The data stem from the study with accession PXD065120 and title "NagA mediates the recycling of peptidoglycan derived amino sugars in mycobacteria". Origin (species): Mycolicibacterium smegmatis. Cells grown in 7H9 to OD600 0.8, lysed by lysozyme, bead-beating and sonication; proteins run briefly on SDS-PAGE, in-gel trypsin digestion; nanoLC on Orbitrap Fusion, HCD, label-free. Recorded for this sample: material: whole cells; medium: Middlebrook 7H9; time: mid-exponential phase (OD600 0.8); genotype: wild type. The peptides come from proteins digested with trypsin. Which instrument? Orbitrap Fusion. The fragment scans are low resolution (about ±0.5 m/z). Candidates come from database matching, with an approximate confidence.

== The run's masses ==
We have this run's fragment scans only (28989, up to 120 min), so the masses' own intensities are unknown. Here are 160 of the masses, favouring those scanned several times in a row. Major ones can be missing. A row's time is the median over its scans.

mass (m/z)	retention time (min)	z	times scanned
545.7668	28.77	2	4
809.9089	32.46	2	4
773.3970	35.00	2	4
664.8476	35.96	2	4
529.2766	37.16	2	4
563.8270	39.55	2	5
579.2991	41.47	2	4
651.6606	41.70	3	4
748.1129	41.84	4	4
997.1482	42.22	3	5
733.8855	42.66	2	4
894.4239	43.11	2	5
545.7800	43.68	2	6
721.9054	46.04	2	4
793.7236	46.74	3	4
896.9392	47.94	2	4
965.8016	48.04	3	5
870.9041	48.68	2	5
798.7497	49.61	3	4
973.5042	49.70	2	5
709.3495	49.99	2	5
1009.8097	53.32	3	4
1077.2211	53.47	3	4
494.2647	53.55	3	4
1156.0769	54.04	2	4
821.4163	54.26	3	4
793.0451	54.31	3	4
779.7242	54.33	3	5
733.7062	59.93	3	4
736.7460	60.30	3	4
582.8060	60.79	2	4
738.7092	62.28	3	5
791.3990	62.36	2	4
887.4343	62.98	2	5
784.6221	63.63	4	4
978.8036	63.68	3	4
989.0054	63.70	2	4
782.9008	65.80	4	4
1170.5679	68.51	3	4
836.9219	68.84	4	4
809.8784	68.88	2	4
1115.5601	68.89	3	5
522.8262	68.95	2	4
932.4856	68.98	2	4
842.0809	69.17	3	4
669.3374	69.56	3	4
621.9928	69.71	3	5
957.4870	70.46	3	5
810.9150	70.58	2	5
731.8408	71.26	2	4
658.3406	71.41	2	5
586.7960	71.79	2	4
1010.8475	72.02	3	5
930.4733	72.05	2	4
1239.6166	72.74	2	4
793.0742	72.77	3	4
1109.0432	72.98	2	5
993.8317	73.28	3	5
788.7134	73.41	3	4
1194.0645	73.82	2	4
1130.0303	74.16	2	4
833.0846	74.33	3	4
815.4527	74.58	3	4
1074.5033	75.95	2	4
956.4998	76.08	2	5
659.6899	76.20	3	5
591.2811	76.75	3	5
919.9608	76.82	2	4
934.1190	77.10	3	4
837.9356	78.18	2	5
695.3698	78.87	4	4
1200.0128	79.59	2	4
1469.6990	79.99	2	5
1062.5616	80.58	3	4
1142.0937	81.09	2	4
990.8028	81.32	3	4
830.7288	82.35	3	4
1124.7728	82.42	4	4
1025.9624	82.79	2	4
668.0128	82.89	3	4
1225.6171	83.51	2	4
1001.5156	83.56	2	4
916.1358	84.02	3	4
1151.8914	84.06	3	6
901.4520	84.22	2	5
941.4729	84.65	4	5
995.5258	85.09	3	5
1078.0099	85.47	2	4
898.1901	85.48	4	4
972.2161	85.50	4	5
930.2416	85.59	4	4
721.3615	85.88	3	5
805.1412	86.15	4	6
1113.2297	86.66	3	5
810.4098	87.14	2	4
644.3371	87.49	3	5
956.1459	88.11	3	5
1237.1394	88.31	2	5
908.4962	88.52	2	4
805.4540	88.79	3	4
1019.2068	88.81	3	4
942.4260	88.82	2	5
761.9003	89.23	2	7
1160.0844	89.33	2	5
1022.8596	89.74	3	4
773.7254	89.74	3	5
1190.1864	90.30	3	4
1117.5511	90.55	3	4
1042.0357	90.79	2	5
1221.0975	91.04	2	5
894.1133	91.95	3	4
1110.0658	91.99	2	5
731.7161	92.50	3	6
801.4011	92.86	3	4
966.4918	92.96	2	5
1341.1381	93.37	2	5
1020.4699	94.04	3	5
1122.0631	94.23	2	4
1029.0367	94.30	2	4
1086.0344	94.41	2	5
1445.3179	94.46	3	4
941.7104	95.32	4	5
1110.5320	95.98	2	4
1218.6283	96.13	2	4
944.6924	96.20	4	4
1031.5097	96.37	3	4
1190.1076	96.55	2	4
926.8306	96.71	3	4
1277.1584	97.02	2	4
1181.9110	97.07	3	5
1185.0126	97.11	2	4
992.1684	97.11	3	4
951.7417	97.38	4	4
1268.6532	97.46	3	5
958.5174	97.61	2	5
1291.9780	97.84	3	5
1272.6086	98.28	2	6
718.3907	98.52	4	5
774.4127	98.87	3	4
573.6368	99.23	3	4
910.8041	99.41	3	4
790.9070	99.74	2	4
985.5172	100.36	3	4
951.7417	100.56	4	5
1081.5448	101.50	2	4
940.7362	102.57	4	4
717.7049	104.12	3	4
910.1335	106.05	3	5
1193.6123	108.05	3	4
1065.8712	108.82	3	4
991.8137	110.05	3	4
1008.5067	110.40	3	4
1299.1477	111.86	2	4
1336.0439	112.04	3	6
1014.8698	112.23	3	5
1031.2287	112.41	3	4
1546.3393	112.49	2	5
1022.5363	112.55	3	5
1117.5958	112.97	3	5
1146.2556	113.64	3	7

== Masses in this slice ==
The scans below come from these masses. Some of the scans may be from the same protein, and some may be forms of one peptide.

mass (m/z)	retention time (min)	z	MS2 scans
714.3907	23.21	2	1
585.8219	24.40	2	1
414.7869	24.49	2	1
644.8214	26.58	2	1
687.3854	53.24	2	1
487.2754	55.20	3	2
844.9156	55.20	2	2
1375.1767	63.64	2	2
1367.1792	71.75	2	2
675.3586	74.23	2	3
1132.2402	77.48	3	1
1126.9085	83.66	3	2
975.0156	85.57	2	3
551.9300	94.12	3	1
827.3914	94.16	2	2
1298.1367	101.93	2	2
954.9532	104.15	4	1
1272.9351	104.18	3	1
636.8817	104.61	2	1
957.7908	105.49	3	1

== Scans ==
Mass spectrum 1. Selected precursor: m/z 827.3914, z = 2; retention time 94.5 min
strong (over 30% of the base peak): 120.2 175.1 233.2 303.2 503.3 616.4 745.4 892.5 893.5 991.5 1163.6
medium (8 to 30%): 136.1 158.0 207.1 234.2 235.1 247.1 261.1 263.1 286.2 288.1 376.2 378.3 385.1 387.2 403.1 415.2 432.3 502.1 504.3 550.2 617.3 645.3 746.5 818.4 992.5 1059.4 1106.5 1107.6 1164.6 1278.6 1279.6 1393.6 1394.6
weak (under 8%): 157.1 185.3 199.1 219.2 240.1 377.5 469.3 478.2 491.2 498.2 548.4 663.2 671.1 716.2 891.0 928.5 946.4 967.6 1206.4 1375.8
Peak annotations:
y7: 892.5
a2: 233.2
y6: 745.4
y4: 503.3
y5: 616.4
y7 13C: 893.5
y8: 991.5
y2: 303.2
y10: 1163.6
y1: 175.1
Imm-F: 120.2
y12: 1393.6
y8 13C: 992.5
y11: 1278.6
b2: 261.1
y12 13C: 1394.6
y3: 432.3
y9: 1106.5
y5 13C: 617.3
precursor-H2O 2+: 818.4
y9 13C: 1107.6
y6 13C: 746.5
y10 13C: 1164.6
b3: 376.2
y1-NH3: 158.0
y4 13C: 504.3
b6-H2O: 645.3
y3-NH3: 415.2
y2-NH3: 286.2
b4: 491.2
b6: 663.2
y1-H2O: 157.1
b5: 548.4
Best candidate: IFDDGDVFEIAEQR, probability 0.99
From: Propionyl-CoA carboxylase beta chain (MSMEG_6391, A0R616)

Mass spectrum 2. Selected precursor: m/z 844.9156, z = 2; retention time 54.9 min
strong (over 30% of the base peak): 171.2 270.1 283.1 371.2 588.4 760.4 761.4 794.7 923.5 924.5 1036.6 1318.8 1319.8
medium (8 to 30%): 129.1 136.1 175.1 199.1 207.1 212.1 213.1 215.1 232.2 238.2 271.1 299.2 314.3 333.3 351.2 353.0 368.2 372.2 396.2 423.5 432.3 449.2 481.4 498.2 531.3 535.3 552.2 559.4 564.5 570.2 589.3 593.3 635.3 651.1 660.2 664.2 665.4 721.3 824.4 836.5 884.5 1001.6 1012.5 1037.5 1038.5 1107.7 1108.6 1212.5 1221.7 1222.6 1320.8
Peak annotations:
y9: 923.5
b4: 371.2
y6: 588.4
y8: 760.4
y13: 1318.8
y13 13C: 1319.8
y10: 1036.6
y9 13C: 924.5
y16 2+: 794.7
a2: 171.2
y8 13C: 761.4
y1: 175.1
y6 13C: 589.3
y3: 333.3
b2: 199.1
y11: 1107.7
y10 13C: 1037.5
b4 13C: 372.2
y5: 531.3
y11 13C: 1108.6
y4: 432.3
y2: 232.2
y12: 1221.7
b3-H2O: 238.2
b7-H2O: 635.3
Imm-Y: 136.1
y2-NH3: 215.1
Best candidate: TPGDPNALYGDGVVTGR, probability 0.99
From: Propionyl-CoA carboxylase beta chain (MSMEG_6391, A0R616)

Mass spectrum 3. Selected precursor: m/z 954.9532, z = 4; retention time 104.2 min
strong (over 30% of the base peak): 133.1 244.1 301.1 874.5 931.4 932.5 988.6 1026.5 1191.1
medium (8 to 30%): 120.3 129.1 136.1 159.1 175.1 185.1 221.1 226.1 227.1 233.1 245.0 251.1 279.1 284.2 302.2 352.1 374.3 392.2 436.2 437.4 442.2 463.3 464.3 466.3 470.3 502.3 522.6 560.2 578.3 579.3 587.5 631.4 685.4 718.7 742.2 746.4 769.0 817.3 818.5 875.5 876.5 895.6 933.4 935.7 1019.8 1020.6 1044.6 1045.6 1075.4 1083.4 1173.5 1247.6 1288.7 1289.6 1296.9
Peak annotations:
b3: 301.1
y9: 931.4
b2: 244.1
y9 13C: 932.5
y28 3+: 988.6
y8: 874.5
y10: 1044.6
y1: 175.1
a4: 436.2
y9 2+: 466.3
y4: 502.3
y12: 1288.7
y15 2+: 818.5
b2-NH3: 227.1
y5: 631.4
y11: 1173.5
Imm-Y: 136.1
y7: 817.3
y10 13C: 1045.6
y12 13C: 1289.6
y6: 746.4
y24 2+: 1296.9
y14 2+: 769.0
y11 2+: 587.5
y8 13C: 875.5
b2-H2O: 226.1
y3: 374.3
y26 3+: 935.7
b6: 742.2
Best candidate: DQGYMFITGPDVIKDVTGEDVTFDELGGADEQAKR, probability 0.99
From: Propionyl-CoA carboxylase beta chain (MSMEG_6391, A0R616)

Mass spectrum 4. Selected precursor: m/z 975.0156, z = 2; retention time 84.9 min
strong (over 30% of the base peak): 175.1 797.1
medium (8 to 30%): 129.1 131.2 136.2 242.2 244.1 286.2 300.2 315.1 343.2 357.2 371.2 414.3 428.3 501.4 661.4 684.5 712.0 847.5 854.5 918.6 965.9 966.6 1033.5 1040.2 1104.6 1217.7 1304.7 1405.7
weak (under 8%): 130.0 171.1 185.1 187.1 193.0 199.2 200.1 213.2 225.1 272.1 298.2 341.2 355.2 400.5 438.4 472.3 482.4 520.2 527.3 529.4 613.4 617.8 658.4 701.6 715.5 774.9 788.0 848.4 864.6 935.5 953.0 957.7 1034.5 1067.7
Peak annotations:
y14 2+: 797.1
y1: 175.1
b3: 357.2
b2: 242.2
y9-NH3: 1104.6
b4: 428.3
precursor-H2O 2+: 965.9
y15 2+: 854.5
y4: 501.4
y11 2+: 661.4
y11-NH3: 1304.7
y8-NH3: 1033.5
y7-NH3: 847.5
y16 2+: 918.6
Imm-Y: 136.2
y3-NH3: 371.2
y12-NH3: 1405.7
y12 2+: 712.0
y10-NH3: 1217.7
y14-H2O 2+: 788.0
y6: 701.6
y7-NH3 13C: 848.4
b5: 527.3
y8-NH3 13C: 1034.5
b7: 715.5
y5-NH3: 613.4
y10 2+: 617.8
y7: 864.6
b2-NH3: 225.1
Best candidate: IQDAVTSLAWYAELGRR, probability 0.99
From: Propionyl-CoA carboxylase beta chain (MSMEG_6391, A0R616)

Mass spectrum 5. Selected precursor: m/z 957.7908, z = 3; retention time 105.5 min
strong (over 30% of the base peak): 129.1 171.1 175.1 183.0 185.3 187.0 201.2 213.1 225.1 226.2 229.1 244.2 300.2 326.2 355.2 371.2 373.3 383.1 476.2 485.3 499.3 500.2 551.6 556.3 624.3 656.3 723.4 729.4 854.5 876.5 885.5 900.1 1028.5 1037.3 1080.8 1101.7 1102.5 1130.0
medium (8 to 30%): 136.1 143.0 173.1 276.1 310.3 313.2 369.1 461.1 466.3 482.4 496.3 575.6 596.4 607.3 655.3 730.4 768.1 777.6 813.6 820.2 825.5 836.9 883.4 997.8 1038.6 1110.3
Peak annotations:
y7: 729.4
y1-H2O: 129.1
y4: 476.2
y11: 1101.7
y8: 876.5
y11 13C: 1102.5
b7-NH3: 883.4
y7 13C: 730.4
Imm-Y: 136.1
b5-H2O: 655.3
b9: 1110.3
y2: 276.1
Best candidate: FC[+57.0215]DSYNLPLVFVVDTPGAM[+15.9949]PGVAEEK, probability 0.90
From: Propionyl-CoA carboxylase beta chain (MSMEG_6391, A0R616)

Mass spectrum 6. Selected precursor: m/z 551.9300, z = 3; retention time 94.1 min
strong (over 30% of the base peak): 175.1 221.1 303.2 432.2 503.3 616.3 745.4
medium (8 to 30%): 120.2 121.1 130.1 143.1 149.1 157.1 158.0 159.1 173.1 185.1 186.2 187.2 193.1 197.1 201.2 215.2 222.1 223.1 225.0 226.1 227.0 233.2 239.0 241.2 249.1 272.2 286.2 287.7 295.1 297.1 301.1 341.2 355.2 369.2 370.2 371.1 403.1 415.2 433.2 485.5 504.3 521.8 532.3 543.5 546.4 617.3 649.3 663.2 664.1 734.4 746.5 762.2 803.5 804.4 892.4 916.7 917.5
The same neutral mass as scan 1, in a different charge state and at about the same time. The peaks in common include scan 1's b6, y1, y2, y3, y4, y5, y6 and y7.
Peak annotations:
y4: 503.3
y5: 616.3
y6: 745.4
y2: 303.2
y3: 432.2
y1: 175.1
y5 13C: 617.3
Imm-F: 120.2
b6: 663.2
y7: 892.4
y4 13C: 504.3
a2: 233.2
y6 13C: 746.5
y1-H2O: 157.1
y3-NH3: 415.2
y3 13C: 433.2
b7: 762.2
b6 13C: 664.1
Best candidate: IFDDGDVFEIAEQR, probability 0.99
From: Propionyl-CoA carboxylase beta chain (MSMEG_6391, A0R616)

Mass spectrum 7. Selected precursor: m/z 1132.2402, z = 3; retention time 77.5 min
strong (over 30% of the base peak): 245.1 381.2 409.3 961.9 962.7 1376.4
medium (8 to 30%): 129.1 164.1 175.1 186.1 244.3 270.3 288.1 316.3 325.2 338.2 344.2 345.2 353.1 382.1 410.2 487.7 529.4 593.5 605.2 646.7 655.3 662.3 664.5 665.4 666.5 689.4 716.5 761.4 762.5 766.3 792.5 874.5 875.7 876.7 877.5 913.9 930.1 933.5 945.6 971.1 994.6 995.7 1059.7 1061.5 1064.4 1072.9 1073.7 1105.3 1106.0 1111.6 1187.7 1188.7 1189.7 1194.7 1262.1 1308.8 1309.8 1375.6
Peak annotations:
b8 2+: 381.2
b4: 409.3
b12: 1187.7
y1: 175.1
y6: 664.5
b7: 662.3
y2-H2O: 270.3
b11: 1059.7
b8: 761.4
b6: 605.2
b10: 945.6
y7: 792.5
b14 2+: 716.5
y5: 593.5
b9: 874.5
y12: 1308.8
y2: 288.1
b15 2+: 766.3
b19 2+: 930.1
y6 13C: 665.4
a3: 244.3
y9: 994.6
y12 13C: 1309.8
b8 13C: 762.5
y11: 1194.7
Best candidate: VDGHPVGVIANQPM[+15.9949]VLSGAIDNEASDKAASFIR, probability 0.99
From: Propionyl-CoA carboxylase beta chain (MSMEG_6391, A0R616)

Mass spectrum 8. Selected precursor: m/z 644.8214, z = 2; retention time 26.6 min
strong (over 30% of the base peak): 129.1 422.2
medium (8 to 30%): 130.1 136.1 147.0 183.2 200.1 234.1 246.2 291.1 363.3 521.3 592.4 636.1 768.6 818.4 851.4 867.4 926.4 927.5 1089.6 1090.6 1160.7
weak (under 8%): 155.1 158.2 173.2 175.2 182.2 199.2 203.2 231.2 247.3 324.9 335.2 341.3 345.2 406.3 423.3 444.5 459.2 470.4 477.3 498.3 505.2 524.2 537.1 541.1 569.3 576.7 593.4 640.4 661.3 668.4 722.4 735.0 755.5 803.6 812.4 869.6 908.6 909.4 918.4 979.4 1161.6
Peak annotations:
y1-H2O: 129.1
y4: 422.2
y10: 926.4
y11: 1089.6
y12: 1160.7
y3: 291.1
y2: 234.1
y5: 521.3
y6: 592.4
b2-NH3: 183.2
Imm-Y: 136.1
b2: 200.1
b3: 363.3
precursor-H2O 2+: 636.1
y1: 147.0
y11 13C: 1090.6
y10 13C: 927.5
y9-H2O: 851.4
b9: 867.4
y9: 869.6
a3: 335.2
y12 13C: 1161.6
b2-H2O: 182.2
y4 13C: 423.3
y7: 755.5
y6 13C: 593.4
y8: 812.4
b5-H2O: 459.2
y10-NH3: 909.4
b5: 477.3
b3-H2O: 345.2
Best candidate: KAYGGGYAVMGSK, probability 0.99
From: Propionyl-CoA carboxylase beta chain (MSMEG_6391, A0R616)

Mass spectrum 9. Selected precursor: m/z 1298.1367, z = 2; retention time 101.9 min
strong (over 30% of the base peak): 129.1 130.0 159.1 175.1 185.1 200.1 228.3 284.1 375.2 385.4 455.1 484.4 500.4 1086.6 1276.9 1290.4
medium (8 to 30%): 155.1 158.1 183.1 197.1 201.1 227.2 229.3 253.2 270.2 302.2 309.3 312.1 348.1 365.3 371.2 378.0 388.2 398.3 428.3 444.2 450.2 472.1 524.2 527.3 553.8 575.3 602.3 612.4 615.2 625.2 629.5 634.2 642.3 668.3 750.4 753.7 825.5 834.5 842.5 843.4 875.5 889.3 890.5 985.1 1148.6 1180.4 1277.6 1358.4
Peak annotations:
y1: 175.1
b4: 500.4
b3: 385.4
Imm-W: 159.1
y3: 375.2
y4-H2O: 428.3
y7: 842.5
y7-NH3 or y14 2+: 825.5
b2: 270.2
y1-NH3: 158.1
b2-NH3: 253.2
Best candidate: IRDDFIEGYNLNMATPWIAAER, probability 0.90
From: Propionyl-CoA carboxylase beta chain (MSMEG_6391, A0R616)

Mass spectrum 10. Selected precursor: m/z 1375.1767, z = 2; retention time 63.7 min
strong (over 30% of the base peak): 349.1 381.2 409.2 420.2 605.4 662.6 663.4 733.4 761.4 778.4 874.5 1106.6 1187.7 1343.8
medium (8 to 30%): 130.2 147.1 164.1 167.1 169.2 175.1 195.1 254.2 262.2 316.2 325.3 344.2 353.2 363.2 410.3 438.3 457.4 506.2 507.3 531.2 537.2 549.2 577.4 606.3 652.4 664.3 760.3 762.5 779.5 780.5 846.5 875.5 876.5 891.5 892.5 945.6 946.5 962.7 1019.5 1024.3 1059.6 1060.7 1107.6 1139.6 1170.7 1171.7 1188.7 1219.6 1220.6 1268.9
Compared with scan 7, this peptide measures about 645.36 Da lighter. The peaks in common include that scan's b4, b6, b7, b8, b9, b10, b11 and b12. Moved by the same mass: scan 7's y7 to 147.1 (y1 here), y9 to 349.1 (y3 here), y11 to 549.2 (y5 here), y12 to 663.4 (y6 here).
Peak annotations:
b4: 409.2
a4: 381.2
y6: 663.4
b8: 761.4
y4: 420.2
y7: 778.4
y14 2+ or a8: 733.4
b12: 1187.7
b6: 605.4
b9: 874.5
b7: 662.6
y3: 349.1
y11: 1106.6
b11: 1059.6
b8 13C: 762.5
b12 13C: 1188.7
b10: 945.6
b9 13C: 875.5
b5: 506.2
y7 13C: 779.5
y10: 1019.5
a6: 577.4
b4 13C: 410.3
y2: 262.2
y6 13C: 664.3
y12: 1219.6
y8: 891.5
y11 13C: 1107.6
y1: 147.1
b11 13C: 1060.7
b10 13C: 946.5
y12 13C: 1220.6
y5: 549.2
b6 13C: 606.3
b3-H2O: 254.2
y1-NH3: 130.2
y7-H2O: 760.3
Best candidate: VDGHPVGVIANQPM[+15.9949]VLSGAIDNEASDK, probability 0.99
From: Propionyl-CoA carboxylase beta chain (MSMEG_6391, A0R616)

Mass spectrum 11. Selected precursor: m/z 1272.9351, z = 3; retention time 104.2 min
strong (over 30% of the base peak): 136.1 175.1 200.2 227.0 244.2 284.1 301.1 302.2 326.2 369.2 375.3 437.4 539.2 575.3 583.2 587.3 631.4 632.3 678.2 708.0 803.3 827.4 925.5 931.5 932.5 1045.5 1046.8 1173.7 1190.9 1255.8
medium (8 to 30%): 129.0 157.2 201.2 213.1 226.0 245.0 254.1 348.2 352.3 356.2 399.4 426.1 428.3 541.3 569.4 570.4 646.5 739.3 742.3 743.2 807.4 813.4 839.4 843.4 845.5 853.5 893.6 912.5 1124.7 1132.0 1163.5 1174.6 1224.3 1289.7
Same neutral mass as scan 3, in a different charge state and at about the same time. The peaks in common include that scan's b2, b3, b6, y1, y5, y9, y11 and y11 2+.
Peak annotations:
b2: 244.2
b3: 301.1
y11 2+: 587.3
y9: 931.5
y1: 175.1
Imm-Y: 136.1
y22 2+: 1190.9
y11: 1173.7
y5: 631.4
b7 2+: 428.3
y1-H2O: 157.2
b21-H2O 2+: 1132.0
y11 13C: 1174.6
b6: 742.3
y3-H2O: 356.2
b2-H2O: 226.0
y18 3+: 646.5
Best candidate: DQGYMFITGPDVIKDVTGEDVTFDELGGADEQAKR, probability 0.90
From: Propionyl-CoA carboxylase beta chain (MSMEG_6391, A0R616)

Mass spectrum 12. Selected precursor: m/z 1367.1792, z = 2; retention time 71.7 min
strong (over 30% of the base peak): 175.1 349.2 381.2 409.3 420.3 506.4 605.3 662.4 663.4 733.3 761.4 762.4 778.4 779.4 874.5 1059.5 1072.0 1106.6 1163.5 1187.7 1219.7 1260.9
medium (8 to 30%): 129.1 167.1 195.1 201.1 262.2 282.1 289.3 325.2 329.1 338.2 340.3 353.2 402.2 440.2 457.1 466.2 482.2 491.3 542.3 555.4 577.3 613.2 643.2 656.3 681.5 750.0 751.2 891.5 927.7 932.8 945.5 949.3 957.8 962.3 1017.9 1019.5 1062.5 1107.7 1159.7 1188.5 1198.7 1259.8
Relative to scan 10, the neutral mass is about 15.99 Da lighter. The peaks in common include scan 10's y3, y4, y6, y7, y8, y10, y11 and y12.
Peak annotations:
a4: 381.2
b4: 409.3
b8: 761.4
b9: 874.5
y6: 663.4
y7: 778.4
y12: 1219.7
b12: 1187.7
b6: 605.3
b7: 662.4
y3: 349.2
y11: 1106.6
b8 13C: 762.4
y4: 420.3
y7 13C: 779.4
b11: 1059.5
b5: 506.4
y23 2+: 1163.5
y10: 1019.5
y1-H2O: 129.1
b12 13C: 1188.5
y8: 891.5
a12: 1159.7
y2: 262.2
a6: 577.3
b10 or y9-NH3: 945.5
y11 13C: 1107.7
b10-H2O: 927.7
y4-H2O: 402.2
Best candidate: VDGHPVGVIANQPMVLSGAIDNEASDK, probability 0.99
From: Propionyl-CoA carboxylase beta chain (MSMEG_6391, A0R616)

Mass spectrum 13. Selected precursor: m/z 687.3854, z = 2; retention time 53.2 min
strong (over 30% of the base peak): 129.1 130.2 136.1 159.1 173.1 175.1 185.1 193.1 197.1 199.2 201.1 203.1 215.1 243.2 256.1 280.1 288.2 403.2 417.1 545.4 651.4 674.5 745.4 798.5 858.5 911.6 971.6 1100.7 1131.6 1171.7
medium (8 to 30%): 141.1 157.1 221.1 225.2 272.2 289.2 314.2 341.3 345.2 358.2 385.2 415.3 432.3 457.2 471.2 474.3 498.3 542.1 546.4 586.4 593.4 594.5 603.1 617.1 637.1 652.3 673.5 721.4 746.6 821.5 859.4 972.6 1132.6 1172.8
Peak annotations:
a2: 175.1
y6: 745.4
y7: 858.5
y1-H2O: 129.1
y8: 971.6
b3-H2O: 256.1
b2-H2O: 185.1
y4: 545.4
y5: 674.5
y10: 1171.7
b4: 403.2
y9: 1100.7
b2: 203.1
y7 13C: 859.4
y6 13C: 746.6
y3-NH3: 415.3
y10 2+: 586.4
y8 13C: 972.6
y11 2+: 637.1
y4 13C: 546.4
b4-H2O: 385.2
y10 13C: 1172.8
b5-H2O: 498.3
y3: 432.3
Best candidate: TTAELLAELREK, probability 0.99
From: Propionyl-CoA carboxylase beta chain (MSMEG_6391, A0R616)

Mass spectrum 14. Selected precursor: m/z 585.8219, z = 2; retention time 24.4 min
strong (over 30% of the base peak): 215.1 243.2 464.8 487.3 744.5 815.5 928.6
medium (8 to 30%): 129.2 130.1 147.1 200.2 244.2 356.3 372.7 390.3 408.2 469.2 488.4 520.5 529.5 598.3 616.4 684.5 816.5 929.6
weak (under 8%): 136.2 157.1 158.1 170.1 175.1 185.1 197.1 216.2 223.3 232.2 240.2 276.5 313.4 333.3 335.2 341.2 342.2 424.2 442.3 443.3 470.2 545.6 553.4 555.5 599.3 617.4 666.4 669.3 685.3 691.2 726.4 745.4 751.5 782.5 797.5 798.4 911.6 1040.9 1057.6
Peak annotations:
y5: 487.3
b2: 243.2
a2: 215.1
y9: 928.6
y8: 815.5
y9 2+: 464.8
y7: 744.5
y1-H2O: 129.2
y6: 616.4
y6-H2O: 598.3
y10-H2O 2+: 520.5
y10 2+: 529.5
b3: 356.3
y1: 147.1
y8 2+: 408.2
y8 13C: 816.5
y9 13C: 929.6
y5 13C: 488.4
b6: 684.5
y7 2+: 372.7
y5-H2O: 469.2
y4: 390.3
y7 13C: 745.4
y9-NH3: 911.6
y3: 333.3
y10: 1057.6
b6-H2O: 666.4
y8-NH3: 798.4
y6 13C: 617.4
y7-H2O: 726.4
b5: 555.5
y8-H2O: 797.5
b6 13C: 685.3
Best candidate: LELAKEPGGEK, probability 0.99
From: Propionyl-CoA carboxylase beta chain (MSMEG_6391, A0R616)

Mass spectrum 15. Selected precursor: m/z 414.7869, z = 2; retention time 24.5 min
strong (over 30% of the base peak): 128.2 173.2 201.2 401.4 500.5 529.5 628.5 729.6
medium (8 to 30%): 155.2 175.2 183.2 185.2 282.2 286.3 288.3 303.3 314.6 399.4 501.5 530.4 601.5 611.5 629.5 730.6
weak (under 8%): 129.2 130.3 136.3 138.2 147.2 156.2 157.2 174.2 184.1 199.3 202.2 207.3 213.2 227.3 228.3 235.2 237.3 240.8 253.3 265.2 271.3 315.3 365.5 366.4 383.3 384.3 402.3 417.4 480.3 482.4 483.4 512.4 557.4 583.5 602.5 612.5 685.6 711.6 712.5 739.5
Peak annotations:
y4: 529.5
a2: 173.2
y5: 628.5
y6: 729.6
b2: 201.2
b2-H2O: 183.2
y5 13C: 629.5
y4 13C: 530.4
y6 13C: 730.6
b3-H2O: 282.2
y2-NH3: 286.3
y3-NH3: 399.4
y5-NH3: 611.5
y2: 303.3
y4-NH3: 512.4
y4 2+: 265.2
y6-NH3: 712.5
y1: 147.2
y6-H2O: 711.6
y5-NH3 13C: 612.5
Best candidate: VTVIIRK, probability 0.99
From: Propionyl-CoA carboxylase beta chain (MSMEG_6391, A0R616)

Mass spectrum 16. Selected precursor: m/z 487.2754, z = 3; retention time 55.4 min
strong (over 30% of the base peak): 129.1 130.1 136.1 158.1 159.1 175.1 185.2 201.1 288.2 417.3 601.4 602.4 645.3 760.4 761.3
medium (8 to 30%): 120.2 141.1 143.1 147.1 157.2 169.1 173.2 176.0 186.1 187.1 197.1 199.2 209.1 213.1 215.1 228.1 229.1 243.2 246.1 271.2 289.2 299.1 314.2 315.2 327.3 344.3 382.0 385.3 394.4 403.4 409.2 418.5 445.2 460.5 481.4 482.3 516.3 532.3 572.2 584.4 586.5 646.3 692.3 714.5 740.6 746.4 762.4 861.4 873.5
Peak annotations:
y2: 288.2
y1: 175.1
y5: 601.4
y3: 417.3
y5 13C: 602.4
y6: 714.5
b3: 344.3
y5-NH3: 584.4
b7: 746.4
y3 2+: 209.1
b4: 445.2
precursor-H2O 3+: 481.4
Best candidate: TNKTTAELLAELR, probability 0.99
From: Propionyl-CoA carboxylase beta chain (MSMEG_6391, A0R616)

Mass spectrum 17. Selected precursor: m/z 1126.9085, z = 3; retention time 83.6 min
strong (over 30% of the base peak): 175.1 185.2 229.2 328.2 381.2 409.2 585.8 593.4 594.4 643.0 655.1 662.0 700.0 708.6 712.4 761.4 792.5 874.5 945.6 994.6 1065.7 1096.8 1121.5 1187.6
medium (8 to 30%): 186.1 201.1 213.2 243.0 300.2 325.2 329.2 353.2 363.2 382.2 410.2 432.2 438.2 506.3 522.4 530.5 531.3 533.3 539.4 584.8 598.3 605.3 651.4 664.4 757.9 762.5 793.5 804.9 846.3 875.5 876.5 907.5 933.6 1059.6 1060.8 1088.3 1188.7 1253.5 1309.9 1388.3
Relative to scan 7, the neutral mass is about 16.00 Da lighter. Recurring here: scan 7's b10, b11, b12, y1, y5, y6, y7 and y9. Shifted by that mass, divided by the ion's charge: that scan's b14 2+ to 708.6, b15 2+ to 757.9.
Peak annotations:
b8 2+ or a4: 381.2
b4: 409.2
b13 2+: 643.0
b12 2+: 594.4
b12: 1187.6
b14 2+: 708.6
y1: 175.1
y13 2+: 712.4
b9: 874.5
y21 2+: 1096.8
y10: 1065.7
y7: 792.5
y5: 593.4
b8: 761.4
y9: 994.6
b10: 945.6
b12 13C: 1188.7
b6: 605.3
y25 2+: 1309.9
b15 2+: 757.9
y17 2+: 876.5
b11 2+: 530.5
y4: 522.4
y8: 907.5
y6: 664.4
b9 13C: 875.5
y10 2+: 533.3
b4 13C: 410.2
b11: 1059.6
y17 3+: 584.8
b5: 506.3
y24 2+: 1253.5
Best candidate: VDGHPVGVIANQPMVLSGAIDNEASDKAASFIR, probability 0.99
From: Propionyl-CoA carboxylase beta chain (MSMEG_6391, A0R616)

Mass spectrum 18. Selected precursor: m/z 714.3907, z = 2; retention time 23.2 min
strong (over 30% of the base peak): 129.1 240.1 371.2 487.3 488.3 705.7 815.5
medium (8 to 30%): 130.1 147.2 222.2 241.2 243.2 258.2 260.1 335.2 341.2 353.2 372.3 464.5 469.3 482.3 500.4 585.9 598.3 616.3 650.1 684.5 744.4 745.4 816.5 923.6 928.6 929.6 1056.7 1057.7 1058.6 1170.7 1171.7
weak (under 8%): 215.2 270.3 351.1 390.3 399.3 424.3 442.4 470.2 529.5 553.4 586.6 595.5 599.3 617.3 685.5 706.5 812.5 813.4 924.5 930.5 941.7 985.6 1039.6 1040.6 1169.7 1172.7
Relative to scan 14, the neutral mass is about 257.14 Da heavier. Recurring here: scan 14's y4, y5, y6, y7, y8, y9, y10 and y10 2+. Shifted by that mass: scan 14's b2 to 500.4 (b4 here), b5 to 812.5 (b7 here), b6 to 941.7 (b8 here).
Peak annotations:
y5: 487.3
y1-H2O: 129.1
b2-H2O: 240.1
precursor-H2O 2+: 705.7
y8: 815.5
b3: 371.2
y5 13C: 488.3
y10: 1057.7
y9: 928.6
y11: 1170.7
y11 2+: 585.9
b3-H2O: 353.2
b2: 258.2
y8 13C: 816.5
y7: 744.4
y6-H2O: 598.3
y12 2+: 650.1
y6: 616.3
y9 13C: 929.6
y11 13C: 1171.7
y10 13C: 1058.6
b6: 684.5
y7 13C: 745.4
y1: 147.2
b4-H2O: 482.3
y5-H2O: 469.3
b4: 500.4
b8-H2O: 923.6
y6 13C: 617.3
y4: 390.3
y10-H2O: 1039.6
b5-H2O: 595.5
b6 13C: 685.5
y8-H2O 2+: 399.3
b8: 941.7
y10 2+: 529.5
b7: 812.5
Best candidate: EKLELAKEPGGEK, probability 0.99
From: Propionyl-CoA carboxylase beta chain (MSMEG_6391, A0R616)

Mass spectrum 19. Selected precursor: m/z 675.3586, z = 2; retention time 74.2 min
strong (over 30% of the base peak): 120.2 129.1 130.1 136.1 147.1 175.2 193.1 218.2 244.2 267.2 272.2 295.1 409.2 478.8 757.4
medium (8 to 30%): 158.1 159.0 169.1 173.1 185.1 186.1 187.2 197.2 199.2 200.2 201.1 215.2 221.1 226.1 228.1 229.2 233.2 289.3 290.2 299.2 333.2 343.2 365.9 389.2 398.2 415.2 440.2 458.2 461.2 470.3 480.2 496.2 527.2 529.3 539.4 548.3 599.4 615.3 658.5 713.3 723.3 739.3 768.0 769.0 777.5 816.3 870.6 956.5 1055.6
Peak annotations:
a2: 267.2
y2: 244.2
y7: 757.4
y1-H2O: 129.1
b2: 295.1
b3: 409.2
y1: 147.1
b4: 480.2
y3: 343.2
y5: 529.3
y6: 658.5
y2-H2O: 226.1
y8: 870.6
y10: 1055.6
y4: 458.2
Best candidate: FFNAIVEADVPK, probability 0.99
From: Propionyl-CoA carboxylase beta chain (MSMEG_6391, A0R616)

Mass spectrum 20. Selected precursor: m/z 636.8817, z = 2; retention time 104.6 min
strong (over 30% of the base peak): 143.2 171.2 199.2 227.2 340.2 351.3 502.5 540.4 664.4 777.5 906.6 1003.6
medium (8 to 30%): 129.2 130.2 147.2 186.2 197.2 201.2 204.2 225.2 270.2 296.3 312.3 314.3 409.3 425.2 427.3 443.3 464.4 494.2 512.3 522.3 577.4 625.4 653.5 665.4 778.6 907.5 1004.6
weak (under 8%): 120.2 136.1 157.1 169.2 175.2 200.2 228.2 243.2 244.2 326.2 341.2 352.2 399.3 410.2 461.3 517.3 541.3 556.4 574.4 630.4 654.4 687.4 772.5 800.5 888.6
Peak annotations:
y9 2+: 502.5
y9: 1003.6
b2: 171.2
a2: 143.2
y7: 777.5
y3: 351.3
y6: 664.4
y8: 906.6
y2: 204.2
y4: 464.4
y9 13C: 1004.6
y1-H2O: 129.2
y7 13C: 778.6
y5: 577.4
b3: 270.2
y1: 147.2
y8 13C: 907.5
y6 13C: 665.4
y2-H2O: 186.2
y3 13C: 352.2
Imm-F: 120.2
y8-H2O: 888.6
Best candidate: GLVPEISLIFGK, probability 0.99
From: Propionyl-CoA carboxylase beta chain (MSMEG_6391, A0R616)

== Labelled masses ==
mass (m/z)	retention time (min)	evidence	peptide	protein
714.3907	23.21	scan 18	EKLELAKEPGGEK	Propionyl-CoA carboxylase beta chain (A0R616)
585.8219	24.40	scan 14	LELAKEPGGEK	Propionyl-CoA carboxylase beta chain (A0R616)
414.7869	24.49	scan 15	VTVIIRK	Propionyl-CoA carboxylase beta chain (A0R616)
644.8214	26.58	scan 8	KAYGGGYAVMGSK	Propionyl-CoA carboxylase beta chain (A0R616)
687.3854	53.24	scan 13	TTAELLAELREK	Propionyl-CoA carboxylase beta chain (A0R616)
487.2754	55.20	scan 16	TNKTTAELLAELR	Propionyl-CoA carboxylase beta chain (A0R616)
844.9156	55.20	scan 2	TPGDPNALYGDGVVTGR	Propionyl-CoA carboxylase beta chain (A0R616)
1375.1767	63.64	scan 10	VDGHPVGVIANQPM[+15.9949]VLSGAIDNEASDK	Propionyl-CoA carboxylase beta chain (A0R616)
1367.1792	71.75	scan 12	VDGHPVGVIANQPMVLSGAIDNEASDK	Propionyl-CoA carboxylase beta chain (A0R616)
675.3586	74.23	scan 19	FFNAIVEADVPK	Propionyl-CoA carboxylase beta chain (A0R616)
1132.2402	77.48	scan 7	VDGHPVGVIANQPM[+15.9949]VLSGAIDNEASDKAASFIR	Propionyl-CoA carboxylase beta chain (A0R616)
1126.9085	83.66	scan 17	VDGHPVGVIANQPMVLSGAIDNEASDKAASFIR	Propionyl-CoA carboxylase beta chain (A0R616)
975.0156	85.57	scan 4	IQDAVTSLAWYAELGRR	Propionyl-CoA carboxylase beta chain (A0R616)
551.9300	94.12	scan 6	IFDDGDVFEIAEQR	Propionyl-CoA carboxylase beta chain (A0R616)
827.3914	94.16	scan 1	IFDDGDVFEIAEQR	Propionyl-CoA carboxylase beta chain (A0R616)
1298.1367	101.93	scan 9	IRDDFIEGYNLNMATPWIAAER	Propionyl-CoA carboxylase beta chain (A0R616)
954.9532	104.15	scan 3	DQGYMFITGPDVIKDVTGEDVTFDELGGADEQAKR	Propionyl-CoA carboxylase beta chain (A0R616)
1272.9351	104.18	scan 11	DQGYMFITGPDVIKDVTGEDVTFDELGGADEQAKR	Propionyl-CoA carboxylase beta chain (A0R616)
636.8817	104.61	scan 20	GLVPEISLIFGK	Propionyl-CoA carboxylase beta chain (A0R616)
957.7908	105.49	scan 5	FC[+57.0215]DSYNLPLVFVVDTPGAM[+15.9949]PGVAEEK	Propionyl-CoA carboxylase beta chain (A0R616)

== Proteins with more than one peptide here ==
- Scans 1, 2, 3, 4, 5, 6, 7, 8, 9, 10, 11, 12, 13, 14, 15, 16, 17, 18, 19 and 20: 16 peptides of Propionyl-CoA carboxylase beta chain (MSMEG_6391, A0R616). These scans cover residues 2-27, 62-78, 133-149, 155-166, 186-220, 291-304, 315-373, 383-413 and 455-476 of its 517 residues.